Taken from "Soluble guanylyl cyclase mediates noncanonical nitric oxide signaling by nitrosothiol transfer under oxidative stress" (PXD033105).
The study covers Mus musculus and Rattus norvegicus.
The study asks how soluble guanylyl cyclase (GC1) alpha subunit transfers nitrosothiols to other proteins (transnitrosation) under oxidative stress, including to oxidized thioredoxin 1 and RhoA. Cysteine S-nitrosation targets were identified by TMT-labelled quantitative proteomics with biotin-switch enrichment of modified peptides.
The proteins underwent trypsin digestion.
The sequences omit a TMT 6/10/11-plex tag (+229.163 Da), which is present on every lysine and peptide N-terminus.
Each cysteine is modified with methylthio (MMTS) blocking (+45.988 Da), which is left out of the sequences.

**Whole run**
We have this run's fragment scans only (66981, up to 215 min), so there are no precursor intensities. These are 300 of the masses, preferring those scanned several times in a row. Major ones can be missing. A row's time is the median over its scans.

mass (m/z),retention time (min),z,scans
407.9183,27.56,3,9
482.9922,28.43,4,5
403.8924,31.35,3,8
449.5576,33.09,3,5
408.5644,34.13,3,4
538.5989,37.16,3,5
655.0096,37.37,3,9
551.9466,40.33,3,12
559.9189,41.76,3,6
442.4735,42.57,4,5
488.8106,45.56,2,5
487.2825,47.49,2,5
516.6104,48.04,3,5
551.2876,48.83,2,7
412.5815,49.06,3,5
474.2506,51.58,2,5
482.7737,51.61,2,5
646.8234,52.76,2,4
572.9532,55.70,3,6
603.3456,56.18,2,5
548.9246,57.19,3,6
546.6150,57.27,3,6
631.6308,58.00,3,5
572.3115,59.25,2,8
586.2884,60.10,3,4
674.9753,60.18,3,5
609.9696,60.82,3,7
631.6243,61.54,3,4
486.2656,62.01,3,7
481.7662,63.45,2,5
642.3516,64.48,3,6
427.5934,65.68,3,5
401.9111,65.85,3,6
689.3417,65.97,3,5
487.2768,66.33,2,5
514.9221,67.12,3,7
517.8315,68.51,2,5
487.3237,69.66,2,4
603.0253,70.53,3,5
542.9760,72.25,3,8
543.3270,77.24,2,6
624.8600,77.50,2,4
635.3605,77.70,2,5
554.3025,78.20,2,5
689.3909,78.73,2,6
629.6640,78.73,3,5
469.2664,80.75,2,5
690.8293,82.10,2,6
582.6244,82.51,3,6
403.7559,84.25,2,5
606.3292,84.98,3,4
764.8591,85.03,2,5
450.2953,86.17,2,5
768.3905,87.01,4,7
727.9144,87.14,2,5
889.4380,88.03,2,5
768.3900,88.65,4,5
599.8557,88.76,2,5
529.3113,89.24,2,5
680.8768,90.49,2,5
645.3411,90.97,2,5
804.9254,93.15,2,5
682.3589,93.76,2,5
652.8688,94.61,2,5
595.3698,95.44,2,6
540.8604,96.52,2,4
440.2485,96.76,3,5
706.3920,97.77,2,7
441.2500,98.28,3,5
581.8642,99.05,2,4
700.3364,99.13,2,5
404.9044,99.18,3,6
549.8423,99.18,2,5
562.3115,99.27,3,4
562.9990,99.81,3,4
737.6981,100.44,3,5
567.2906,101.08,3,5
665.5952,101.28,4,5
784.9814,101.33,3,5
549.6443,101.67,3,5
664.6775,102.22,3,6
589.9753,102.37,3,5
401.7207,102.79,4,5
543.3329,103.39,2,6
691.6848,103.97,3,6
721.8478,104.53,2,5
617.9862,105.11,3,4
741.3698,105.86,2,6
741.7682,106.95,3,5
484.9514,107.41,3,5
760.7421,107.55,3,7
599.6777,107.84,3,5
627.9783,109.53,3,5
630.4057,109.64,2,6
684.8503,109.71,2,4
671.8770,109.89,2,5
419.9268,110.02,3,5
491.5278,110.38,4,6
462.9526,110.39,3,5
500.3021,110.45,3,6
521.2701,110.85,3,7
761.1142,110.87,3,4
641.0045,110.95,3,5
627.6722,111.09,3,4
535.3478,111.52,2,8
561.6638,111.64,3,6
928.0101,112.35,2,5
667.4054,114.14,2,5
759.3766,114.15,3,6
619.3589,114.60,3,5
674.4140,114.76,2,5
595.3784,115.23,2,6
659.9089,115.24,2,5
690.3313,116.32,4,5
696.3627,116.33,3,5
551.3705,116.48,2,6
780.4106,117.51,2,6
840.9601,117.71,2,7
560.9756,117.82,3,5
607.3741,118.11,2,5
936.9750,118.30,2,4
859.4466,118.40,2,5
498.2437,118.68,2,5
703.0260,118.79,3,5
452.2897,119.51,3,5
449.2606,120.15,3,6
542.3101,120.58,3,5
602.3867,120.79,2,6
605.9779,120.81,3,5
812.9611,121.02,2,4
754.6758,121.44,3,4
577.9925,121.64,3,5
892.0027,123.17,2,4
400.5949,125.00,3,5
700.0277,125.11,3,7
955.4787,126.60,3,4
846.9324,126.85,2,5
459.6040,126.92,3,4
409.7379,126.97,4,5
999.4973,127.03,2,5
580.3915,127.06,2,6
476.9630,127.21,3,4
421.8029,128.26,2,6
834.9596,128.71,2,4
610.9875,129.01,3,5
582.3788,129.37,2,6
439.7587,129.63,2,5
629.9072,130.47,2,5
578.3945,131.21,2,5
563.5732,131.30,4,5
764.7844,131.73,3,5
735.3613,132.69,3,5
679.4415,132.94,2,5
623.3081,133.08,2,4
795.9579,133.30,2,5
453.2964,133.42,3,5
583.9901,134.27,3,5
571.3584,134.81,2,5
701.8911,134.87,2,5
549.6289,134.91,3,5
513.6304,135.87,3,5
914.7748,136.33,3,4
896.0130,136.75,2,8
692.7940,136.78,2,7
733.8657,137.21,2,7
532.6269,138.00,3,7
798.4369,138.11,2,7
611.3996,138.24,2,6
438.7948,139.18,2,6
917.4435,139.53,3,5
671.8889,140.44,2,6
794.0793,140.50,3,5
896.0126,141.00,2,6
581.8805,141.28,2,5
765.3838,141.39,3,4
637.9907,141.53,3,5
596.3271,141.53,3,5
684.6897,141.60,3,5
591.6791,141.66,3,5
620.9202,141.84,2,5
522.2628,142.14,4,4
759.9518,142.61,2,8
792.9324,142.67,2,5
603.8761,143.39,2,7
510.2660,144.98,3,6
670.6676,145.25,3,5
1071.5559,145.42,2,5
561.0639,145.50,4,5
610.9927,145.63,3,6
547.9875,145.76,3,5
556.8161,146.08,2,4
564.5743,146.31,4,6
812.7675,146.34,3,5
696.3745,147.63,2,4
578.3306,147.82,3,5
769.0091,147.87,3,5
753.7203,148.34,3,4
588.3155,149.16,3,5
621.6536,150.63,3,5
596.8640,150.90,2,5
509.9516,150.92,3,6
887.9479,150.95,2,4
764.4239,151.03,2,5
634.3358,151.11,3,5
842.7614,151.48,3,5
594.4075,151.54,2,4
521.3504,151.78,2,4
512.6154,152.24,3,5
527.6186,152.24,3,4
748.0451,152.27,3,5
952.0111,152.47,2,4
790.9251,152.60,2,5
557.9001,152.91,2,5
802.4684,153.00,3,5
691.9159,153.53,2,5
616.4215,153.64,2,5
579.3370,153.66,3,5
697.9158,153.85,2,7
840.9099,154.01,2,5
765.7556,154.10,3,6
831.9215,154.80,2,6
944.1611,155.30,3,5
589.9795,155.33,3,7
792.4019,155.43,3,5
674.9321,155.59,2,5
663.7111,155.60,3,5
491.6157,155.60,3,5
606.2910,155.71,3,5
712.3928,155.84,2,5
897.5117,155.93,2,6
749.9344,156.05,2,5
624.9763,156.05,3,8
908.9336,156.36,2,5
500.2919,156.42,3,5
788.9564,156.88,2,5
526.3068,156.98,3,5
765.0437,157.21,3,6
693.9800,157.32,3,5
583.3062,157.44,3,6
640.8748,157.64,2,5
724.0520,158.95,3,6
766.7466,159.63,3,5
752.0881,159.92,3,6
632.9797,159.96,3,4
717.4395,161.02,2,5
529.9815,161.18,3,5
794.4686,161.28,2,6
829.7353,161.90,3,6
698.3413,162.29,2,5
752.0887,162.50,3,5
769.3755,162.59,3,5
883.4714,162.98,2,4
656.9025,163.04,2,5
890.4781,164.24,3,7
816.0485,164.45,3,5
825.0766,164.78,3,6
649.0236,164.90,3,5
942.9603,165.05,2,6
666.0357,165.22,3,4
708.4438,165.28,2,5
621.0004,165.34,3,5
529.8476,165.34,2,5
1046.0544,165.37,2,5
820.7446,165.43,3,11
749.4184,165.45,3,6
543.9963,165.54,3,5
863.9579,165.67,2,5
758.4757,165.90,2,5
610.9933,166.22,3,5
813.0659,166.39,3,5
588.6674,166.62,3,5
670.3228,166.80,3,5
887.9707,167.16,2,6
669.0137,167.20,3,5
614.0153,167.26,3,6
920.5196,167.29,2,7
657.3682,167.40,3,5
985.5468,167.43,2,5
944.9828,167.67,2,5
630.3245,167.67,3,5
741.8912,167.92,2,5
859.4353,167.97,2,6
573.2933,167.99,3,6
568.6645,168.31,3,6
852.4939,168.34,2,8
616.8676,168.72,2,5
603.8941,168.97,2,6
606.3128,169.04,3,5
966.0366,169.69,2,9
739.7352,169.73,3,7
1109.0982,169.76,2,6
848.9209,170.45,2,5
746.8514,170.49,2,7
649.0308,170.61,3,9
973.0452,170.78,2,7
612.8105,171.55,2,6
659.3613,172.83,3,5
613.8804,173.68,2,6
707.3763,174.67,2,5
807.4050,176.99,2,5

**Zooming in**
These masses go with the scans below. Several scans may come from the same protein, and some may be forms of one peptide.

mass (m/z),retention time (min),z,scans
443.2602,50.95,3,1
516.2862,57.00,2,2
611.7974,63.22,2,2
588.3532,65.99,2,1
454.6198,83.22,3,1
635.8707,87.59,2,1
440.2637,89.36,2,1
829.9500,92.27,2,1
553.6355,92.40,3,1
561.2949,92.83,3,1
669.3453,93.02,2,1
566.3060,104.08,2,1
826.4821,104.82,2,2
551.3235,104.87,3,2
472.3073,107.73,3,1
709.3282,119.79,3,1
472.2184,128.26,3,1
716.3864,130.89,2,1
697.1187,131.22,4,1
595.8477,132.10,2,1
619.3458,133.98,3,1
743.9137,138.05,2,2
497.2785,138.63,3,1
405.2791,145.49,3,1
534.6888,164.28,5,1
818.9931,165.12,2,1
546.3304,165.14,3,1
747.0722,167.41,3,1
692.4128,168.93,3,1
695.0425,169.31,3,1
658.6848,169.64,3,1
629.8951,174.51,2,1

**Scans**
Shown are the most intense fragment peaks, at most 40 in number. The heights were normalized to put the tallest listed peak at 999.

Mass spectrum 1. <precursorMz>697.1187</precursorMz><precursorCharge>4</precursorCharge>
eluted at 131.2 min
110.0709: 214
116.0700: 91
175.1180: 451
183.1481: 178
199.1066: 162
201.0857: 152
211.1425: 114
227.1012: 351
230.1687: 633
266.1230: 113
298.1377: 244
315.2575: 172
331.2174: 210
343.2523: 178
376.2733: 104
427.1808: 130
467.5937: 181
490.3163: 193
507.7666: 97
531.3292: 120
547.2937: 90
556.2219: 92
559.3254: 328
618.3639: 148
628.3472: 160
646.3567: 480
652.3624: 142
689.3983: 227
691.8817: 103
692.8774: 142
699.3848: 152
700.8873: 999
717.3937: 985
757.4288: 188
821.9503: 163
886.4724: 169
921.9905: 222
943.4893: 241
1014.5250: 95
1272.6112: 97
Proposed sequence: ISESAPEAEELPPIAHGAPITDRR
Match confidence: very high
Other candidates: none close
Source protein: Protein IMPACT (Impact, Q5GFD9, Rattus norvegicus)
Fragment annotation: 700.89 is y13++ | 717.39 is b5 | 230.17 is intact tag | 646.36 is b4 | 175.12 is y1 | 227.10 is internal-PE | 559.33 is b3 | 298.14 is internal-APE | 943.49 is b7 | 689.40 is a5 | 921.99 is y17++ | 110.07 is imm H | 331.22 is y2 | 757.43 is y6 | 467.59 is y13+++ | 183.15 is internal-LP-CO | 343.25 is b1 | 315.26 is a1 | 886.47 is y16++ | 821.95 is y15++ | 199.11 is internal-PE-CO | 628.35 is b4-H2O | 201.09 is internal-EA | 699.38 is b5-H2O | 618.36 is a4 | 652.36 is y12++ | 427.18 is internal-PEAE | 531.33 is a3 | 211.14 is internal-LP | 266.12 is internal-AHG | 691.88 is y13-H2O++ | 1272.61 is b10 | 1014.53 is b8 | 556.22 is internal-PEAEE | 547.29 is y4

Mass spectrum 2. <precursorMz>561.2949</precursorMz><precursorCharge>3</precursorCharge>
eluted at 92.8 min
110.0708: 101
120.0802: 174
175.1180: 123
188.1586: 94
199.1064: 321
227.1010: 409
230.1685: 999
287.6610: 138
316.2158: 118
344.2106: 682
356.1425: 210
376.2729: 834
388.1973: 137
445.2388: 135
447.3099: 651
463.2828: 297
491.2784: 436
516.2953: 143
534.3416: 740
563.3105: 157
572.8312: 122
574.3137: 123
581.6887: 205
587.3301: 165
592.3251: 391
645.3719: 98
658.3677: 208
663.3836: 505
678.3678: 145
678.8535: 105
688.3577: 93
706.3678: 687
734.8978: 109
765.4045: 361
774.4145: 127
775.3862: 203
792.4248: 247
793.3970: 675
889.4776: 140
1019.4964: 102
Proposed sequence: NFTNSPEESAK
Match confidence: very high
Other candidates: none close
Source protein: Protein IMPACT (Impact, Q5GFD9, Rattus norvegicus)
Fragment annotation: 230.17 is intact tag | 376.27 is y1 | 534.34 is y3 | 706.37 is b4 | 344.21 is b1 | 793.40 is b5 | 447.31 is y2 | 663.38 is y4 | 491.28 is b2 | 227.10 is internal-PE | 592.33 is b3 | 765.40 is a5 | 199.11 is internal-PE-CO | 463.28 is a2 | 792.42 is y5 | 356.14 is internal-PEE | 775.39 is b5-H2O | 120.08 is imm F | 678.37 is a4 | 889.48 is y6 | 445.24 is y6++ | 774.41 is y5-H2O | 574.31 is b3-H2O | 316.22 is a1 | 1019.50 is b7 | 645.37 is y4-H2O | 688.36 is b4-H2O

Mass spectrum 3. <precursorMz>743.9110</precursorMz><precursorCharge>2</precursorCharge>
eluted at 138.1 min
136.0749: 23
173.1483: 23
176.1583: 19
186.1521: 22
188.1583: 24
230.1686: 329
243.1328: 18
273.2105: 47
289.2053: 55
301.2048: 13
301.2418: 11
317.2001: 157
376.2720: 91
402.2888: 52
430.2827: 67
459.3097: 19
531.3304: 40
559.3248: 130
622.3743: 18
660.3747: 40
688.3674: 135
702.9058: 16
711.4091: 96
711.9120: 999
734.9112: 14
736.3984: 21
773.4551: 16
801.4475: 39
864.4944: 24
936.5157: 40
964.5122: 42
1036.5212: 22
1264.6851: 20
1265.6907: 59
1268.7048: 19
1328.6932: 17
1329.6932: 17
Proposed sequence: SLEEIYM[Oxidation]K
Match confidence: very high
Other candidates: none close
Source protein: Protein IMPACT (Impact, Q5GFD9, Rattus norvegicus)
Fragment annotation: 711.91 is precursor-CH4SO++ | 230.17 is intact tag | 317.20 is b1 | 688.37 is b4 | 559.32 is b3 | 376.27 is y1 | 430.28 is b2 | 289.21 is a1 | 402.29 is a2 | 964.51 is b6 | 531.33 is a3 | 936.52 is a6 | 660.37 is a4 | 801.45 is b5 | 864.49 is y5-CH4SO | 136.07 is imm Y | 459.31 is y2-CH4SO | 622.37 is y3-CH4SO | 773.46 is a5 | 734.91 is precursor-H2O++

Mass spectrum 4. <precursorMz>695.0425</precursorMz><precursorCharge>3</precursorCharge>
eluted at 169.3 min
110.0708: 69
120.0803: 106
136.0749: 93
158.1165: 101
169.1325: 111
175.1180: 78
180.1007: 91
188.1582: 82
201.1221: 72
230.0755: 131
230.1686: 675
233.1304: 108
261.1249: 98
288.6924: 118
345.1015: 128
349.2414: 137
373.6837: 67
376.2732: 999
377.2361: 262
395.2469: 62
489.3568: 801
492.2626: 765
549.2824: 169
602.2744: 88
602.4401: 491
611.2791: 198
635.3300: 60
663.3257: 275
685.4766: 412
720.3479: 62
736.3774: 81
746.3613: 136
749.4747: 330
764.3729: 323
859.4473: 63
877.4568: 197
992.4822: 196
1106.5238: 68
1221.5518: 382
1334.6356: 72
Proposed sequence: unknown

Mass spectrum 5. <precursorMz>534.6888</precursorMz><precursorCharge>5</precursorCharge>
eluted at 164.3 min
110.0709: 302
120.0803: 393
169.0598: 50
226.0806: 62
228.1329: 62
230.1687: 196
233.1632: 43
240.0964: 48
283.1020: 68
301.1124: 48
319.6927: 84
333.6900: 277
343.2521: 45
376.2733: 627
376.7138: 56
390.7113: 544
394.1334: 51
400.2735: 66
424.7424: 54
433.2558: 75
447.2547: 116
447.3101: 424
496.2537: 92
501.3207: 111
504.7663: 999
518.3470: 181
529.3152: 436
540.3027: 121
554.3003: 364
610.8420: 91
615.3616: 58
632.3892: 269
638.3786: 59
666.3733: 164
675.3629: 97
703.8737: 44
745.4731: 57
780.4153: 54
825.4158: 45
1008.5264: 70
Proposed sequence: LGEHNIDVLEGNEQFINAAK
Match confidence: very high
Other candidates: none close
Source protein: Trypsin (P00761, Sus scrofa), a common contaminant
Fragment annotation: 504.77 is b7++ | 376.27 is y1 | 390.71 is b5++ | 529.32 is b3 | 447.31 is y2 | 120.08 is imm F | 554.30 is b8++ | 110.07 is imm H | 333.69 is b4++ | 632.39 is y4 | 230.17 is intact tag | 518.35 is y3 | 666.37 is b4 | 447.25 is b6++ | 501.32 is a3 | 675.36 is b10++ | 496.25 is b7-NH3++ | 610.84 is b9++ | 1008.53 is b7 | 283.10 is internal-EGN-H2O | 400.27 is b2 | 228.13 is internal-NI | 638.38 is a4 | 615.36 is y4-NH3 | 745.47 is y5 | 780.42 is b5 | 301.11 is internal-EGN | 343.25 is b1 | 825.42 is b13++ | 703.87 is b11++

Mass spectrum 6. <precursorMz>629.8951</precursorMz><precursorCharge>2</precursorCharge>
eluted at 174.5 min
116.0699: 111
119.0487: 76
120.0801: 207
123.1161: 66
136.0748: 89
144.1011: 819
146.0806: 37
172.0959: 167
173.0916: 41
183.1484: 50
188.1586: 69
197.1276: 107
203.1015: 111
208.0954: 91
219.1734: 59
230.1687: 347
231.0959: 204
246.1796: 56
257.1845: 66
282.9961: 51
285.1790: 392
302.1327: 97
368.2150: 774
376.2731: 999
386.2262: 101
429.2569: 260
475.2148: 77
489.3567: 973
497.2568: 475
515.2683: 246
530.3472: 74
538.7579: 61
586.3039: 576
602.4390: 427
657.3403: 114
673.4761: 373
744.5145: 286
Proposed sequence: no peptide assigned

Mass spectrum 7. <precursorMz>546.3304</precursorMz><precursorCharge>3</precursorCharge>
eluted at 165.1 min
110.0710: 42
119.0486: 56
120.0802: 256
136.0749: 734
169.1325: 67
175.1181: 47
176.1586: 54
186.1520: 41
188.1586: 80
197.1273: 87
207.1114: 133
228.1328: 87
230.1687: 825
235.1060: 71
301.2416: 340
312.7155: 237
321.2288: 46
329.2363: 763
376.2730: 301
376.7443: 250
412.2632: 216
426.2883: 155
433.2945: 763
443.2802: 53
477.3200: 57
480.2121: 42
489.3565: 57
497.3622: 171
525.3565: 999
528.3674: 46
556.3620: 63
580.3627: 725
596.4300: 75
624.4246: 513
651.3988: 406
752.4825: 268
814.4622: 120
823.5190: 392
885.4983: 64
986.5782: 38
Proposed sequence: VPVVQAYAFGK
Match confidence: very high
Other candidates: none close
Source protein: 5'-nucleotidase (Nt5e, P21588, Rattus norvegicus)
Fragment annotation: 525.36 is b3 | 230.17 is intact tag | 329.24 is b1 | 433.29 is y2 | 136.07 is imm Y | 580.36 is y3 | 624.42 is b4 | 651.40 is y4 | 823.52 is b6 | 301.24 is a1 | 376.27 is y1 | 752.48 is b5 | 120.08 is imm F | 497.36 is a3 | 426.29 is b2 | 207.11 is internal-AY-CO | 814.46 is y5 | 197.13 is internal-PV | 228.13 is internal-VQ | 596.43 is a4 | 235.11 is internal-AY | 169.13 is internal-PV-CO | 885.50 is y6 | 986.58 is b7

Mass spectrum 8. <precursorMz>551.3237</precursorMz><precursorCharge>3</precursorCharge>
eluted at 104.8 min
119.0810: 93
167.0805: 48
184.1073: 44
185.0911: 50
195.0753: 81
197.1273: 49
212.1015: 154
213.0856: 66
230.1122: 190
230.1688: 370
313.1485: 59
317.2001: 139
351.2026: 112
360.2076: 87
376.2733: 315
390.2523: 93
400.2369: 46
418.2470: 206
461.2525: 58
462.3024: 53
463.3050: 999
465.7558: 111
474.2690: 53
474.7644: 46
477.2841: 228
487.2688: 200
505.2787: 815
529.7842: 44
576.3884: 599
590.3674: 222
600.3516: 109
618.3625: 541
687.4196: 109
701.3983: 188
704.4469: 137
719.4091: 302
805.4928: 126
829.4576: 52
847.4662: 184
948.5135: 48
Proposed sequence: STSITQTQLSK
Match confidence: very high
Other candidates: none close
Source protein: NADH-ubiquinone oxidoreductase chain 5 (Mt-nd5, P11661, Rattus norvegicus)
Fragment annotation: 463.31 is y2 | 505.28 is b3 | 576.39 is y3 | 618.36 is b4 | 230.17 is intact tag | 376.27 is y1 | 719.41 is b5 | 477.28 is a3 | 590.37 is a4 | 418.25 is b2 | 487.27 is b3-H2O | 230.11 is internal-TQ | 701.40 is b5-H2O | 847.47 is b6 | 212.10 is internal-TQ-H2O | 317.20 is b1 | 704.45 is y4 | 805.49 is y5 | 687.42 is y4-NH3 | 600.35 is b4-H2O | 390.25 is a2 | 829.46 is b6-H2O | 948.51 is b7 | 400.24 is b2-H2O

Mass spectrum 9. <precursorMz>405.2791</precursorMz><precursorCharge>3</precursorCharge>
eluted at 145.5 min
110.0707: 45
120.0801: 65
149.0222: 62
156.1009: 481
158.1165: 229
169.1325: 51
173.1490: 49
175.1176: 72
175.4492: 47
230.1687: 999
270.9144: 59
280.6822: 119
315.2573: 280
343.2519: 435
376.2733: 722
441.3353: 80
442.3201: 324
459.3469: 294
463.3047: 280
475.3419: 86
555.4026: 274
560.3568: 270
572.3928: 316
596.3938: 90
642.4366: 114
Proposed sequence: IVLVPSK
Match confidence: very high
Other candidates: none close
Source protein: Protein phosphatase 1 regulatory subunit (Ppp1r12a, A0A8I5Y8E5, Rattus norvegicus) (or a close relative)
Fragment annotation: 230.17 is intact tag | 376.27 is y1 | 343.25 is b1 | 442.32 is b2 | 315.26 is a1 | 463.30 is y2 | 555.40 is b3 | 560.36 is y3 | 280.68 is y3++

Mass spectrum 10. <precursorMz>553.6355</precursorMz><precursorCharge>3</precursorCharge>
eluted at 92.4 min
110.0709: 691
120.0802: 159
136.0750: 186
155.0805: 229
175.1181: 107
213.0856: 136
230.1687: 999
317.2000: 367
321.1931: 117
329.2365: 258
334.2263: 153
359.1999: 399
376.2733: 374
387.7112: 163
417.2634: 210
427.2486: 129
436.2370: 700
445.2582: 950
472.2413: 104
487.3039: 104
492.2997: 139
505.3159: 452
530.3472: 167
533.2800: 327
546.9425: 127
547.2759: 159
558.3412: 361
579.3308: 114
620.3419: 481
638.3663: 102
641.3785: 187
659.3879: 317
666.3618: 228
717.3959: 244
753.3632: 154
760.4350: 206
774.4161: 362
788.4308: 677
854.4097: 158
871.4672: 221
Proposed sequence: SQITEPGPDEK
Match confidence: very high
Other candidates: none close
Source protein: Protein IMPACT (Impact, Q5GFD9, Rattus norvegicus)
Fragment annotation: 230.17 is intact tag | 445.26 is b2 | 436.24 is y6++ | 788.43 is b5 | 620.34 is y3 | 505.32 is y2 | 359.20 is y4++ | 376.27 is y1 | 317.20 is b1 | 774.42 is y5 | 558.34 is b3 | 659.39 is b4 | 717.40 is y4 | 155.08 is internal-PG | 871.47 is y6 | 417.26 is a2 | 760.44 is a5 | 641.38 is b4-H2O | 530.35 is a3 | 387.71 is y5++ | 213.09 is internal-PD | 427.25 is b2-H2O | 487.30 is y2-H2O

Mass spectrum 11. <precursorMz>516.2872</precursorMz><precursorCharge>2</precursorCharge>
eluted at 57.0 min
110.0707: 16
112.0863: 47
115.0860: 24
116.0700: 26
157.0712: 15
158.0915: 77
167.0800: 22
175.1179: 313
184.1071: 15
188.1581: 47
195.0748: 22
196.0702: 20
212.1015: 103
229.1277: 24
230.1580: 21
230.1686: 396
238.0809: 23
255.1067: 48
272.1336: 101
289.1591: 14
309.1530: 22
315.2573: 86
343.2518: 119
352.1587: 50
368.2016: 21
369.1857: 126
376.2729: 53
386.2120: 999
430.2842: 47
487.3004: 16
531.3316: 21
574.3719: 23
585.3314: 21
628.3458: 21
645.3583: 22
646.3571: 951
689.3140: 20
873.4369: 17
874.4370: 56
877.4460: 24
Proposed sequence: ISTDPNR
Match confidence: very high
Other candidates: none close
Source protein: Protein XRP2 (Rp2, A6JZU2, Rattus norvegicus)
Fragment annotation: 386.21 is y3 | 646.36 is b4 | 230.17 is intact tag | 175.12 is y1 | 369.19 is y3-NH3 | 343.25 is b1 | 212.10 is internal-PN | 272.13 is y2-NH3 | 315.26 is a1 | 158.09 is y1-NH3 | 112.09 is imm R-NH3 | 430.28 is b2 | 628.35 is b4-H2O | 368.20 is y3-H2O | 531.33 is b3 | 689.31 is y6 | 184.11 is internal-PN-CO | 289.16 is y2

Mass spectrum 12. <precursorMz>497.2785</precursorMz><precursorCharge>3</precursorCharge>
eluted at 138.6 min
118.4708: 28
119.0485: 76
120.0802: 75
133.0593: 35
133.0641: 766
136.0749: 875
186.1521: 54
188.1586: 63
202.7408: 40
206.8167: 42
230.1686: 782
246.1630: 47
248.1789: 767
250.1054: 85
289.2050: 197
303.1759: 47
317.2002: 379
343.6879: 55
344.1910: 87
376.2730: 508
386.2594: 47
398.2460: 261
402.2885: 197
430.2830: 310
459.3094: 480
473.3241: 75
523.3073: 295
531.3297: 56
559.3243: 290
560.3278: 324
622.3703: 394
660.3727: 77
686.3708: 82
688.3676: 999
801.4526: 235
Proposed sequence: SLEEIYM[Oxidation]K as its M+3 isotope
Match confidence: very high
Other candidates: none close
Source protein: Protein IMPACT (Impact, Q5GFD9, Rattus norvegicus)
Fragment annotation: 688.37 is b4 | 136.07 is imm Y | 230.17 is intact tag | 376.27 is y1 | 459.31 is y2-CH4SO | 622.37 is y3-CH4SO | 317.20 is b1 | 560.33 is b3 iso1 | 430.28 is b2 | 523.31 is y2 | 559.32 is b3 | 801.45 is b5 | 402.29 is a2 | 289.21 is a1 | 344.19 is y3++ iso1 | 686.37 is y3 | 660.37 is a4 | 531.33 is a3 | 343.69 is y3++

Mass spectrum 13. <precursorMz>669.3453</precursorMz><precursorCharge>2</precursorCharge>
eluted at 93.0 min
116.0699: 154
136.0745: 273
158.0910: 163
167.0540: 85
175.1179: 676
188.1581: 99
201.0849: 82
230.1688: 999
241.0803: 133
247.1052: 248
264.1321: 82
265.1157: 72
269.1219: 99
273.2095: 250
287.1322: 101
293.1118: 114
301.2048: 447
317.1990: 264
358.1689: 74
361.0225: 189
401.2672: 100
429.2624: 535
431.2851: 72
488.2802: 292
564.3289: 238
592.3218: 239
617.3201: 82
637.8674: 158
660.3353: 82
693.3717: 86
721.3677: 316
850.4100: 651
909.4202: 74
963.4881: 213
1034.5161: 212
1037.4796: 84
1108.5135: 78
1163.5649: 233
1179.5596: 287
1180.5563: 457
Proposed sequence: no confident match

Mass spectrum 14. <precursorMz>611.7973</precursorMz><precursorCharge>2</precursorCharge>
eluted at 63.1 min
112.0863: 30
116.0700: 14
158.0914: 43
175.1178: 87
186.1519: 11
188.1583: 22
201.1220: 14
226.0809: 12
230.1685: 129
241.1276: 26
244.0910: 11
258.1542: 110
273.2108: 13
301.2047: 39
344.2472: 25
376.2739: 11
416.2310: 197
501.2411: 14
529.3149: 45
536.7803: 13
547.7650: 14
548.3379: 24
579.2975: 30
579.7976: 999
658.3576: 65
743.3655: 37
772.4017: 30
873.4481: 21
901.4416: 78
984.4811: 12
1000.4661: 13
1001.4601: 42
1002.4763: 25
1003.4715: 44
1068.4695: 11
Proposed sequence: ADLENEM[Oxidation]R
Match confidence: very high
Other candidates: none close
Source protein: GTP-binding protein 4 (Gtpbp4, Q99P77, Rattus norvegicus)
Fragment annotation: 579.80 is precursor-CH4SO++ | 416.23 is b2 | 230.17 is intact tag | 258.15 is y2-CH4SO | 175.12 is y1 | 901.44 is b6 | 658.36 is b4 | 529.31 is b3 | 158.09 is y1-NH3 | 301.20 is b1 | 743.37 is y6-CH4SO | 772.40 is b5 | 112.09 is imm R-NH3 | 873.45 is a6 | 501.24 is y4-CH4SO | 273.21 is a1 | 984.48 is b7-CH4SO

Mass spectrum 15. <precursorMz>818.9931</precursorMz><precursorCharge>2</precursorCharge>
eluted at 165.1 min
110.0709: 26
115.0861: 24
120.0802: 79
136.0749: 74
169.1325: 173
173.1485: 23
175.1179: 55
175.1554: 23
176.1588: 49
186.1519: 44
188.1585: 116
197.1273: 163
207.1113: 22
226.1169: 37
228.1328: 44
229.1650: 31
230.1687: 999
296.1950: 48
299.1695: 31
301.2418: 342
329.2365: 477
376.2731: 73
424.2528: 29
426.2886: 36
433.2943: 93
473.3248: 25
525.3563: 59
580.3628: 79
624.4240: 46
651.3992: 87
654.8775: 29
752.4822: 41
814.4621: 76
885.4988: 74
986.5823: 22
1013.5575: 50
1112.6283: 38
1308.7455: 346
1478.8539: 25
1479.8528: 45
The same neutral mass as scan 7, at another charge and at about the same time. Shared peaks include scan 7's b5, b7, y1, y2, y3, y4, y5 and y6.
Proposed sequence: VPVVQAYAFGK
Match confidence: very high
Other candidates: none close
Source protein: 5'-nucleotidase (Nt5e, P21588, Rattus norvegicus)
Fragment annotation: 230.17 is intact tag | 329.24 is b1 | 1308.75 is y10 | 301.24 is a1 | 169.13 is internal-PV-CO | 197.13 is internal-PV | 433.29 is y2 | 651.40 is y4 | 120.08 is imm F | 580.36 is y3 | 814.46 is y5 | 885.50 is y6 | 136.07 is imm Y | 376.27 is y1 | 525.36 is b3 | 1013.56 is y7 | 296.20 is internal-PVV | 624.42 is b4 | 228.13 is internal-VQ | 752.48 is b5 | 1112.63 is y8 | 426.29 is b2 | 299.17 is internal-VQA | 654.88 is y10++ | 424.25 is internal-PVVQ | 986.58 is b7

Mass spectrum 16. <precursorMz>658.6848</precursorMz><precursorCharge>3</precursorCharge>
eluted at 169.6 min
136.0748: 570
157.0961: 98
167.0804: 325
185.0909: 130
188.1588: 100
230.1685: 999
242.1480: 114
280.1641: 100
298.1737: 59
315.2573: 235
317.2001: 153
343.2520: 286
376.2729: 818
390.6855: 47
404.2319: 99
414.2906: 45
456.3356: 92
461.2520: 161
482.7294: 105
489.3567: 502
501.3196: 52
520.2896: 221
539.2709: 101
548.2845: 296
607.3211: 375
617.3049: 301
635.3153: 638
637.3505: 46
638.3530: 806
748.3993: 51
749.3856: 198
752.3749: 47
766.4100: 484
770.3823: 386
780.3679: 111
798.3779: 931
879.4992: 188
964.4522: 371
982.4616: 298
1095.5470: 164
Proposed sequence: SSGSSYPSLLQCLK
Match confidence: very high
Other candidates: none close
Source protein: Trypsin (P00761, Sus scrofa), a common contaminant
Fragment annotation: 230.17 is intact tag | 798.38 is b6 | 376.27 is y1 | 638.35 is y3 | 635.32 is b5 | 136.07 is imm Y | 489.36 is y2 | 766.41 is y4 | 770.38 is a6 | 607.32 is a5 | 964.45 is b8-H2O | 167.08 is internal-PS-H2O | 617.30 is b5-H2O | 982.46 is b8 | 548.28 is b4 | 520.29 is a4 | 749.39 is y4-NH3 | 879.50 is y5 | 1095.55 is b9 | 461.25 is b3 | 317.20 is b1 | 185.09 is internal-PS | 242.15 is internal-LQ | 780.37 is b6-H2O | 280.16 is internal-PSL-H2O | 404.23 is b2 | 157.10 is internal-PS-CO | 298.17 is internal-PSL | 748.40 is y4-H2O

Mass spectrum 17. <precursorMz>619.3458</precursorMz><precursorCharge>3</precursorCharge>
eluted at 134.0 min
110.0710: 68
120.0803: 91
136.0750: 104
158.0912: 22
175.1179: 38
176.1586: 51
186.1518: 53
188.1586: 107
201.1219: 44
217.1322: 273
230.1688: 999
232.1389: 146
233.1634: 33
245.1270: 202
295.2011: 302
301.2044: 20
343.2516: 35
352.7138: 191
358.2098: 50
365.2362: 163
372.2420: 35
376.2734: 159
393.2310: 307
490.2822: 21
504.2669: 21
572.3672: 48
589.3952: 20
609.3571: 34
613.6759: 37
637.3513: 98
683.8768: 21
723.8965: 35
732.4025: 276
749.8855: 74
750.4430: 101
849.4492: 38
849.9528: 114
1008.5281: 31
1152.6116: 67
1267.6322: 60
Proposed sequence: YPFIVTSDDGRK
Match confidence: very high
Other candidates: none close
Source protein: 5'-nucleotidase (Nt5e, P21588, Rattus norvegicus)
Fragment annotation: 230.17 is intact tag | 393.23 is b1 | 295.20 is y3++ | 732.40 is y11++ | 217.13 is internal-PF-CO | 245.13 is internal-PF | 352.71 is y4++ | 365.24 is a1 | 376.27 is y1 | 136.08 is imm Y | 637.35 is b3 | 120.08 is imm F | 1152.61 is b8 | 1267.63 is b9 | 358.21 is internal-PFI | 572.37 is y3-NH3 | 201.12 is internal-VT | 613.68 is precursor-NH3+++ | 723.90 is y11-NH3++ | 609.36 is a3 | 490.28 is b2 | 683.88 is y10++ | 504.27 is y7++ | 589.40 is y3

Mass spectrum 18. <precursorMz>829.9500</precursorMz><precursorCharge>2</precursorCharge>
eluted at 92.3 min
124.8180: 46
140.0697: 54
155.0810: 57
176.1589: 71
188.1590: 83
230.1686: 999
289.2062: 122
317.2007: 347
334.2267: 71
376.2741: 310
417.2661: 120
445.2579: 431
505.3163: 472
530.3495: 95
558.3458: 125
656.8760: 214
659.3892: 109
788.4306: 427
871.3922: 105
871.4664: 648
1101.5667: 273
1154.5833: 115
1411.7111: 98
The same neutral mass as scan 10, at another charge and at about the same time. Recurring here: that scan's b1, b2, b3, b4, b5, y1, y2 and y6.
Proposed sequence: SQITEPGPDEK
Match confidence: very high
Other candidates: none close
Source protein: Protein IMPACT (Impact, Q5GFD9, Rattus norvegicus)
Fragment annotation: 230.17 is intact tag | 871.47 is y6 | 505.32 is y2 | 445.26 is b2 | 788.43 is b5 | 317.20 is b1 | 376.27 is y1 | 1101.57 is y8 | 558.35 is b3 | 289.21 is a1 | 417.27 is a2 | 1154.58 is b9 | 659.39 is b4 | 530.35 is a3 | 155.08 is internal-PG

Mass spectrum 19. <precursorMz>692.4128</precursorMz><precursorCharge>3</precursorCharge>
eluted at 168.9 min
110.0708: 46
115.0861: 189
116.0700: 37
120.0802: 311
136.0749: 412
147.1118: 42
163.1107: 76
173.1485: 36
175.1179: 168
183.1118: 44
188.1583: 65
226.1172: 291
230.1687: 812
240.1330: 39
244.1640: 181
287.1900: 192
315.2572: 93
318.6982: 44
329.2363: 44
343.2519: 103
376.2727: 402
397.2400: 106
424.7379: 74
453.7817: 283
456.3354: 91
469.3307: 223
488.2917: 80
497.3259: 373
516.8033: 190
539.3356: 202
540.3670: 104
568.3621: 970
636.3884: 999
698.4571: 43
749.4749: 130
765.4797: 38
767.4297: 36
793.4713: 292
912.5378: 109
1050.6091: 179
Proposed sequence: GPLAPQISGLYLPYK
Match confidence: very high
Other candidates: none close
Source protein: 5'-nucleotidase (Nt5e, P21588, Rattus norvegicus)
Fragment annotation: 636.39 is y3 | 568.36 is b4 | 230.17 is intact tag | 136.07 is imm Y | 376.27 is y1 | 497.33 is b3 | 793.47 is b6 | 226.12 is internal-PQ | 469.33 is a3 | 539.34 is y2 | 287.19 is b1 | 1050.61 is b9 | 749.47 is y4 | 912.54 is y5 | 540.37 is a4 | 318.70 is y3++ | 765.48 is a6

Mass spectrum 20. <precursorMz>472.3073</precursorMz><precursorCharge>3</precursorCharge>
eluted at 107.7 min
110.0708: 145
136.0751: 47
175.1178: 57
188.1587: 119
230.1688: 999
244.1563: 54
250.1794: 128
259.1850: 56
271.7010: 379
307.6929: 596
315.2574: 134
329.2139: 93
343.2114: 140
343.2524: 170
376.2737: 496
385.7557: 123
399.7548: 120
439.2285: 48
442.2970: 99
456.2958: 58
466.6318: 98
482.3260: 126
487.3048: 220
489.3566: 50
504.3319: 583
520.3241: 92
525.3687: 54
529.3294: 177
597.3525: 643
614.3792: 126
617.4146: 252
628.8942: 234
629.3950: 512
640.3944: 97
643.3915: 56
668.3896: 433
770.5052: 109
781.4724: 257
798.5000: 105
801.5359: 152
Proposed sequence: IRDALIQK
Match confidence: high
Other candidates: none close
Source protein: Protein IMPACT (Impact, Q5GFD9, Rattus norvegicus)
Fragment annotation: 230.17 is intact tag | 597.35 is b3-NH3 | 307.69 is b3++ | 504.33 is y2 | 376.27 is y1 | 668.39 is b4-NH3 | 781.47 is b5-NH3 | 617.41 is y3 | 487.30 is y2-NH3 | 343.25 is b1 | 801.54 is y5 | 343.21 is b4++ | 315.26 is a1 | 250.18 is b2++ | 482.33 is b2-NH3 | 614.38 is b3 | 399.75 is b5++ | 770.51 is a5 | 798.50 is b5 | 466.63 is precursor-NH3+++ | 520.32 is b7++ | 456.30 is b6++ | 244.16 is y2-NH3++

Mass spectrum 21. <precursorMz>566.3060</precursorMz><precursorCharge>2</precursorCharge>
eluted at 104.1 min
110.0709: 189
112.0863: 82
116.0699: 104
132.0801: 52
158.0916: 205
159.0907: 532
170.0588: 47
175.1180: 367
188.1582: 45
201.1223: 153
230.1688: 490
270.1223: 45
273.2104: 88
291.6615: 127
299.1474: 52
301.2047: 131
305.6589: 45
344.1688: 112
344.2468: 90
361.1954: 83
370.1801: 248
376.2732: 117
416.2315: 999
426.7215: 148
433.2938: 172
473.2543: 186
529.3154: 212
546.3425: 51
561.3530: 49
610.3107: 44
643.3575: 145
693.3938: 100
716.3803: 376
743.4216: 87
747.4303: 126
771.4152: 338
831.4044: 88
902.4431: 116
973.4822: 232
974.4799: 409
Proposed sequence: ADINQWR
Match confidence: very high
Other candidates: none close
Source protein: 5'-nucleotidase (Nt5e, P21588, Rattus norvegicus)
Fragment annotation: 416.23 is b2 | 159.09 is imm W | 230.17 is intact tag | 716.38 is y5 | 175.12 is y1 | 771.42 is b5 | 529.32 is b3 | 158.09 is y1-NH3 | 643.36 is b4 | 301.20 is b1 | 344.17 is y2-NH3 | 273.21 is a1 | 831.40 is y6 | 743.42 is a5 | 361.20 is y2 | 112.09 is imm R-NH3

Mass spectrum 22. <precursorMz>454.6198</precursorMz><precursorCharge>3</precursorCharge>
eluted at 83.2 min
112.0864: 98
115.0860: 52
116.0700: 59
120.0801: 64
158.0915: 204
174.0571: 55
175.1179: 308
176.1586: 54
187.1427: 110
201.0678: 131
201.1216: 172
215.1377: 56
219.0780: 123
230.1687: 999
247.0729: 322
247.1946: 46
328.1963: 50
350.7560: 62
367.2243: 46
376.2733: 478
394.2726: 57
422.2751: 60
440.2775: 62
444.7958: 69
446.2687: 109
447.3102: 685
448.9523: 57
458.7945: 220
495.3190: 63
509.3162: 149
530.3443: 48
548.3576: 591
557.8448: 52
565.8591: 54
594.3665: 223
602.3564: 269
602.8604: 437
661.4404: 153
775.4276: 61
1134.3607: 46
Proposed sequence: KLSETLGR
Match confidence: very high
Other candidates: none close
Source protein: LIM and senescent cell antigen-like-containing domain protein 1 (Lims1, Q99JW4, Mus musculus)
Fragment annotation: 230.17 is intact tag | 175.12 is y1 | 594.37 is b7++ | 458.79 is b4++ | 158.09 is y1-NH3 | 509.32 is b5++ | 446.27 is y4 | 112.09 is imm R-NH3 | 350.76 is b2++ | 775.43 is y7 | 394.27 is b3++ | 565.86 is b6++ | 328.20 is y3-NH3

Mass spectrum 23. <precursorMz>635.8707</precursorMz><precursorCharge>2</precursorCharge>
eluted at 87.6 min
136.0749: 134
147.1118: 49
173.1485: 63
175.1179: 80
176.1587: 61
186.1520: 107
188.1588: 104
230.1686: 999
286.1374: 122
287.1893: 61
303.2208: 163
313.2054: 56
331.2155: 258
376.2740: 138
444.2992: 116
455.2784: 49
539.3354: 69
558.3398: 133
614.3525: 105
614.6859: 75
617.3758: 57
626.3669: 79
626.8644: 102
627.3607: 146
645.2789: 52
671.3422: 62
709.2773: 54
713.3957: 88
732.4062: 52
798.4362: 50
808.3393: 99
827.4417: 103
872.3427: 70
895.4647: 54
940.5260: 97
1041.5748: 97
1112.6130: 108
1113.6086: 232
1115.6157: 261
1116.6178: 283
Proposed sequence: TLNSSYK
Match confidence: very high
Other candidates: none close
Source protein: NADH-ubiquinone oxidoreductase chain 5 (Mt-nd5, P11661, Rattus norvegicus)
Fragment annotation: 230.17 is intact tag | 331.22 is b1 | 303.22 is a1 | 627.36 is precursor-NH3++ | 376.27 is y1 | 136.07 is imm Y | 558.34 is b3 | 444.30 is b2 | 827.44 is y5 | 626.86 is precursor-H2O++ | 940.53 is y6 | 713.40 is y4 | 626.37 is y3 | 539.34 is y2 | 895.46 is b6 | 732.41 is b5

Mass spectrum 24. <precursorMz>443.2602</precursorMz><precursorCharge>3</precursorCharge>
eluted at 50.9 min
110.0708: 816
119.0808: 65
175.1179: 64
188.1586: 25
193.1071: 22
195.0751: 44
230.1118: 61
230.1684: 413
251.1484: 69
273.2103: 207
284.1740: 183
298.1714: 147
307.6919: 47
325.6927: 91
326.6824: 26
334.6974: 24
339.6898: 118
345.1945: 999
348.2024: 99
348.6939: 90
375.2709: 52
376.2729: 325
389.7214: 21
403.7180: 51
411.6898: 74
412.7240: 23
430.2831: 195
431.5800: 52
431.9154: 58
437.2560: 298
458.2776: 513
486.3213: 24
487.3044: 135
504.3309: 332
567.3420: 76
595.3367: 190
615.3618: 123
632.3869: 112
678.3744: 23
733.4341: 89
Proposed sequence: DLHTQQK
Match confidence: very high
Other candidates: none close
Source protein: Protein LZIC (Lzic, Q5PQN7, Rattus norvegicus)
Fragment annotation: 345.19 is b1 | 110.07 is imm H | 458.28 is b2 | 230.17 is intact tag | 504.33 is y2 | 376.27 is y1 | 437.26 is precursor-H2O+++ | 430.28 is a2 | 595.34 is b3 | 298.17 is b3++ | 487.30 is y2-NH3 | 615.36 is y3-NH3 | 339.69 is b4-H2O++ | 632.39 is y3 | 348.69 is b4++ | 733.43 is y4 | 567.34 is a3 | 251.15 is internal-LH | 230.11 is internal-TQ | 403.72 is b5-H2O++ | 486.32 is y2-H2O | 678.37 is b4-H2O | 412.72 is b5++

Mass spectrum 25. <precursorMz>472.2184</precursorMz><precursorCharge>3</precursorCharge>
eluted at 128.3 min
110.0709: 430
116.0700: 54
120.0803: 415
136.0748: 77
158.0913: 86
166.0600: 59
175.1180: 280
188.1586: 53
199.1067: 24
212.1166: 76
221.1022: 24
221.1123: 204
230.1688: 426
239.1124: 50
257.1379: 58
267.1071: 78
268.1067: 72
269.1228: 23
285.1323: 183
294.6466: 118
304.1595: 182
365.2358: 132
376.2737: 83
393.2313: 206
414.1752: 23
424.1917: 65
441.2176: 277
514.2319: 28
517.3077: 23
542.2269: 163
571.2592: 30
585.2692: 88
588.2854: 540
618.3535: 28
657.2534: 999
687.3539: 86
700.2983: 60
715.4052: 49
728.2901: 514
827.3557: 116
Proposed sequence: YCDAVFHER
Match confidence: very high
Other candidates: none close
Source protein: Transcriptional repressor CTCF (Ctcf, Q9R1D1, Rattus norvegicus)
Fragment annotation: 657.25 is b3 | 588.29 is y4 | 728.29 is b4 | 110.07 is imm H | 230.17 is intact tag | 120.08 is imm F | 175.12 is y1 | 441.22 is y3 | 393.23 is b1 | 221.11 is y3++ | 285.13 is internal-FH | 304.16 is y2 | 542.23 is b2 | 365.24 is a1 | 294.65 is y4++ | 827.36 is b5 | 158.09 is y1-NH3 | 687.35 is y5 | 267.11 is internal-HE | 136.07 is imm Y | 424.19 is y3-NH3 | 700.30 is a4 | 257.14 is internal-FH-CO | 239.11 is internal-HE-CO | 571.26 is y4-NH3 | 514.23 is a2 | 414.18 is internal-FHE

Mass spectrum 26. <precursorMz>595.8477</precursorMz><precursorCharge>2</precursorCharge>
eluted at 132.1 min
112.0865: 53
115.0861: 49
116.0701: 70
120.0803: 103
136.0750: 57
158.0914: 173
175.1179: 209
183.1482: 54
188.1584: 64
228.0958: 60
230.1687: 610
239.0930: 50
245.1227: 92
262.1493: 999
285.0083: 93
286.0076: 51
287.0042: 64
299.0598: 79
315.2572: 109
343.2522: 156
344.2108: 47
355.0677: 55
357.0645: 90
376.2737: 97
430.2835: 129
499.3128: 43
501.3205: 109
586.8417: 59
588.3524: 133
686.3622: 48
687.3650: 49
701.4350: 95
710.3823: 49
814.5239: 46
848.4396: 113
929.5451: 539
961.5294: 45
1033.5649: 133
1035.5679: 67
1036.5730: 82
Proposed sequence: ISASLLDSR
Match confidence: very high
Other candidates: none close
Source protein: ER membrane protein complex subunit 8 (Emc8, Q5FVL2, Rattus norvegicus)
Fragment annotation: 262.15 is y2 | 230.17 is intact tag | 929.55 is b7 | 175.12 is y1 | 158.09 is y1-NH3 | 343.25 is b1 | 588.35 is b4 | 430.28 is b2 | 848.44 is y8 | 315.26 is a1 | 501.32 is b3 | 701.44 is b5 | 245.12 is y2-NH3 | 586.84 is precursor-H2O++ | 112.09 is imm R-NH3 | 814.52 is b6

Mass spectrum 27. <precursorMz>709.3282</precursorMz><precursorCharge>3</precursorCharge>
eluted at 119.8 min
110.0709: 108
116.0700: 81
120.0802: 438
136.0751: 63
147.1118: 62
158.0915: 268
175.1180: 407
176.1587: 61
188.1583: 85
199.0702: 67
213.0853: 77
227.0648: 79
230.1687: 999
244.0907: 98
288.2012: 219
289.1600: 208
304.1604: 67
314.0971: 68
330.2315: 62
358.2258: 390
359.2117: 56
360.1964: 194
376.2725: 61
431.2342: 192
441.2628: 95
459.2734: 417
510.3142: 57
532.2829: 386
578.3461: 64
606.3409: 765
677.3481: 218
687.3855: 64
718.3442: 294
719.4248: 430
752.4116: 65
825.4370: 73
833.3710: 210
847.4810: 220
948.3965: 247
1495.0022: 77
Proposed sequence: QTFLQDSEDDGETAAGGR
Match confidence: very high
Other candidates: none close
Source protein: Protein IMPACT (Impact, Q5GFD9, Rattus norvegicus)
Fragment annotation: 230.17 is intact tag | 606.34 is b3 | 120.08 is imm F | 719.42 is b4 | 459.27 is b2 | 175.12 is y1 | 358.23 is b1 | 532.28 is y6 | 718.34 is y8 | 158.09 is y1-NH3 | 948.40 is y10 | 847.48 is b5 | 833.37 is y9 | 289.16 is y3 | 360.20 is y4 | 431.23 is y5 | 244.09 is internal-QD | 441.26 is b2-H2O | 578.35 is a3 | 330.23 is a1

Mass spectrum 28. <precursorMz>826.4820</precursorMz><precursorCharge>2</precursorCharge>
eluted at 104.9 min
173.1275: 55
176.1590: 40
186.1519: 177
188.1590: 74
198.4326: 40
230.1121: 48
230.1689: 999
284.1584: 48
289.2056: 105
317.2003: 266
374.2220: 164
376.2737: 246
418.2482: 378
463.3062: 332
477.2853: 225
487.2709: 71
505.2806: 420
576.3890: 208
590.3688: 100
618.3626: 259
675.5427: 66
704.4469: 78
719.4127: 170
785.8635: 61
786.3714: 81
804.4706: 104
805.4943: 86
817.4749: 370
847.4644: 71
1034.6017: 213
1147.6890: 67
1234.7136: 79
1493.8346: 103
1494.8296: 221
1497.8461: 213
The same neutral mass as scan 8, at another charge and at about the same time. Recurring here: scan 8's b4, b5, b6, y1, y2, y3, y4 and y5.
Proposed sequence: STSITQTQLSK
Match confidence: very high
Other candidates: none close
Source protein: NADH-ubiquinone oxidoreductase chain 5 (Mt-nd5, P11661, Rattus norvegicus)
Fragment annotation: 230.17 is intact tag | 505.28 is b3 | 418.25 is b2 | 817.47 is precursor-H2O++ | 463.31 is y2 | 317.20 is b1 | 618.36 is b4 | 376.27 is y1 | 477.29 is a3 | 1034.60 is y7 | 576.39 is y3 | 719.41 is b5 | 289.21 is a1 | 590.37 is a4 | 805.49 is y5 | 1234.71 is y9 | 704.45 is y4 | 487.27 is b3-H2O | 847.46 is b6 | 1147.69 is y8 | 230.11 is internal-TQ

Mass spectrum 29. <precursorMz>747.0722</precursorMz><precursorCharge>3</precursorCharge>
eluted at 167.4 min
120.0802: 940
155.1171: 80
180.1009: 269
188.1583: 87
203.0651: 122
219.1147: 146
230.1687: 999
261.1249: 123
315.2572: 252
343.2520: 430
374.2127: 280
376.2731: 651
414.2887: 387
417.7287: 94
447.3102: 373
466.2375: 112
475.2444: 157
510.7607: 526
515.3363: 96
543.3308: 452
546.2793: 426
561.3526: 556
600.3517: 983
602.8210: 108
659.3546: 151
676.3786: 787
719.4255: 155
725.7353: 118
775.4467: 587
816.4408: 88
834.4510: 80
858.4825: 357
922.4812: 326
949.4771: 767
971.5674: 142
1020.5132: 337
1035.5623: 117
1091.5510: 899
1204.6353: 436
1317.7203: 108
Proposed sequence: IAEGFSDAALIM[Oxidation]VDNAK
Match confidence: very high
Other candidates: none close
Source protein: ER membrane protein complex subunit 8 (Emc8, Q5FVL2, Rattus norvegicus)
Fragment annotation: 230.17 is intact tag | 600.35 is b4 | 120.08 is imm F | 1091.55 is b9 | 676.38 is y4 | 949.48 is b7 | 376.27 is y1 | 775.45 is y5 | 561.35 is y3 | 543.33 is b3 | 1204.64 is b10 | 343.25 is b1 | 414.29 is b2 | 447.31 is y2 | 858.48 is y6-CH4SO | 1020.51 is b8 | 922.48 is y6 | 315.26 is a1 | 659.35 is y4-NH3 | 971.57 is y7-CH4SO | 261.12 is internal-IM[Oxidation] | 203.07 is internal-SD | 725.74 is precursor-CH4SO+++ | 1035.56 is y7 | 1317.72 is b11 | 515.34 is a3 | 816.44 is b6-H2O | 834.45 is b6

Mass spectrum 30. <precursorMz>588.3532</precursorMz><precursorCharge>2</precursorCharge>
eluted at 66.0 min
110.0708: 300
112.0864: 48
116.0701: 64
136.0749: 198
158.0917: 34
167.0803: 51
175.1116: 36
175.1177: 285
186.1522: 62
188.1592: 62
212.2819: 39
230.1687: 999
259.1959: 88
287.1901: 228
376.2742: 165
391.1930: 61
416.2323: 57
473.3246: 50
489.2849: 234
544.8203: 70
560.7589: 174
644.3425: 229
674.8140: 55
Proposed sequence: unknown

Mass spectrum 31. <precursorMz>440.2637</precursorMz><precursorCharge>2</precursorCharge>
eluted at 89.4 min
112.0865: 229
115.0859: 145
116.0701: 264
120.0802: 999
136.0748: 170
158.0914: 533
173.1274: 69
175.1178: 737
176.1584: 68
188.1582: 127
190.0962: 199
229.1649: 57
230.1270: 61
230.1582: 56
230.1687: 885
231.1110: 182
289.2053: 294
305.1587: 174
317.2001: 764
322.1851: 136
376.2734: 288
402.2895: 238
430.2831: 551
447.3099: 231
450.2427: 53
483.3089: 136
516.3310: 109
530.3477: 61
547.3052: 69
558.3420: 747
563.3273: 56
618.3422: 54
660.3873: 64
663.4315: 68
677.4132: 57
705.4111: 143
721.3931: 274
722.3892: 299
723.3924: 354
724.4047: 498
Proposed sequence: no peptide assigned

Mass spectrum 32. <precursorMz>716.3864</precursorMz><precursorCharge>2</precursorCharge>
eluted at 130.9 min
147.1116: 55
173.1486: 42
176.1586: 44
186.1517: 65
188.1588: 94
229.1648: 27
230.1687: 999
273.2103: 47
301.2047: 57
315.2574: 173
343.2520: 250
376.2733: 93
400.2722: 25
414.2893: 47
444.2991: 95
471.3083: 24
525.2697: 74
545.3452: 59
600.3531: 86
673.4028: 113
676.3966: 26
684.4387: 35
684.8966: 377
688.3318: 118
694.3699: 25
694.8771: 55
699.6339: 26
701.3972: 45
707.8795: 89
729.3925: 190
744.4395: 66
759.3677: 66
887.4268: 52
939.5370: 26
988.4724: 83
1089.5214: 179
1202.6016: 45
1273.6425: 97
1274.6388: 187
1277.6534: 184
Proposed sequence: LTTQAYCK
Match confidence: very high
Other candidates: none close
Source protein: ER membrane protein complex subunit 8 (Emc8, Q5FVL2, Rattus norvegicus)
Fragment annotation: 230.17 is intact tag | 343.25 is b1 | 1089.52 is y7 | 315.26 is a1 | 688.33 is y3 | 673.40 is b4 | 444.30 is b2 | 376.27 is y1 | 707.88 is precursor-NH3++ | 988.47 is y6 | 525.27 is y2 | 759.37 is y4 | 744.44 is b5 | 545.35 is b3 | 887.43 is y5

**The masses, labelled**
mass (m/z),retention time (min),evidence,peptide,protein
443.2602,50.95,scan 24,DLHTQQK,Lzic
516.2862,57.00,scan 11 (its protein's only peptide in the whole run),ISTDPNR,Rp2 (rests on one peptide)
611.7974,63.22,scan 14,ADLENEM[Oxidation]R,Gtpbp4
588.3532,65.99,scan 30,unassigned,-
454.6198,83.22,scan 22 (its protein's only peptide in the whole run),KLSETLGR,Lims1 (rests on one peptide)
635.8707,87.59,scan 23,TLNSSYK,Mt-nd5
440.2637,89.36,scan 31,unassigned,-
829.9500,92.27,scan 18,SQITEPGPDEK,Impact
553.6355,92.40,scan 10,SQITEPGPDEK,Impact
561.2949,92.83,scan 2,NFTNSPEESAK,Impact
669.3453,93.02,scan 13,unassigned,-
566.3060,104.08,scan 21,ADINQWR,Nt5e
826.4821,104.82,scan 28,STSITQTQLSK,Mt-nd5
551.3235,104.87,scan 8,STSITQTQLSK,Mt-nd5
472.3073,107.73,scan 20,IRDALIQK,Impact
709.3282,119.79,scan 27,QTFLQDSEDDGETAAGGR,Impact
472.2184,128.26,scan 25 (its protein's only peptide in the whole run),YCDAVFHER,Ctcf (rests on one peptide)
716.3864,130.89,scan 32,LTTQAYCK,Emc8
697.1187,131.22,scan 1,ISESAPEAEELPPIAHGAPITDRR,Impact
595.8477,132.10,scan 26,ISASLLDSR,Emc8
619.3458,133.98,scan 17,YPFIVTSDDGRK,Nt5e
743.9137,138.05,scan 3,SLEEIYM[Oxidation]K,Impact
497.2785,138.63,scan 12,SLEEIYM[Oxidation]K as its M+3 isotope,Impact
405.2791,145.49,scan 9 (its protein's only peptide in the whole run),IVLVPSK,Ppp1r12a (or a close relative) (rests on one peptide)
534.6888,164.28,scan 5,LGEHNIDVLEGNEQFINAAK,"Trypsin (P00761) of Sus scrofa, a contaminant"
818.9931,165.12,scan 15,VPVVQAYAFGK,Nt5e
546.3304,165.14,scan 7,VPVVQAYAFGK,Nt5e
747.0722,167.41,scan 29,IAEGFSDAALIM[Oxidation]VDNAK,Emc8
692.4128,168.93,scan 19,GPLAPQISGLYLPYK,Nt5e
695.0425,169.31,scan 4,unassigned,-
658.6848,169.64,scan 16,SSGSSYPSLLQCLK,"Trypsin (P00761) of Sus scrofa, a contaminant"
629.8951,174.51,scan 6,unassigned,-

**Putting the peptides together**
- Scans 1, 2, 3, 10, 12, 18, 20 and 27: 6 peptides of Protein IMPACT (Impact, Q5GFD9, Rattus norvegicus). These scans cover residues 88-95, 109-127, 158-181, 228-245 and 291-301 of its 317 residues.
- Scans 5 and 16: 2 peptides of Trypsin (P00761, Sus scrofa), a common contaminant. These scans cover residues 58-77 and 134-147 of its 231 residues.
- Scans 7, 15, 17, 19 and 21: 4 peptides of 5'-nucleotidase (Nt5e, P21588, Rattus norvegicus). These scans cover residues 150-164, 265-287 and 324-330 of its 576 residues.
- Scans 8, 23 and 28: 2 peptides of NADH-ubiquinone oxidoreductase chain 5 (Mt-nd5, P11661, Rattus norvegicus). These scans cover residues 540-546 and 564-574 of its 609 residues.
- Scans 26, 29 and 32: 3 peptides of ER membrane protein complex subunit 8 (Emc8, Q5FVL2, Rattus norvegicus). These scans cover residues 6-13, 112-128 and 167-175 of its 207 residues.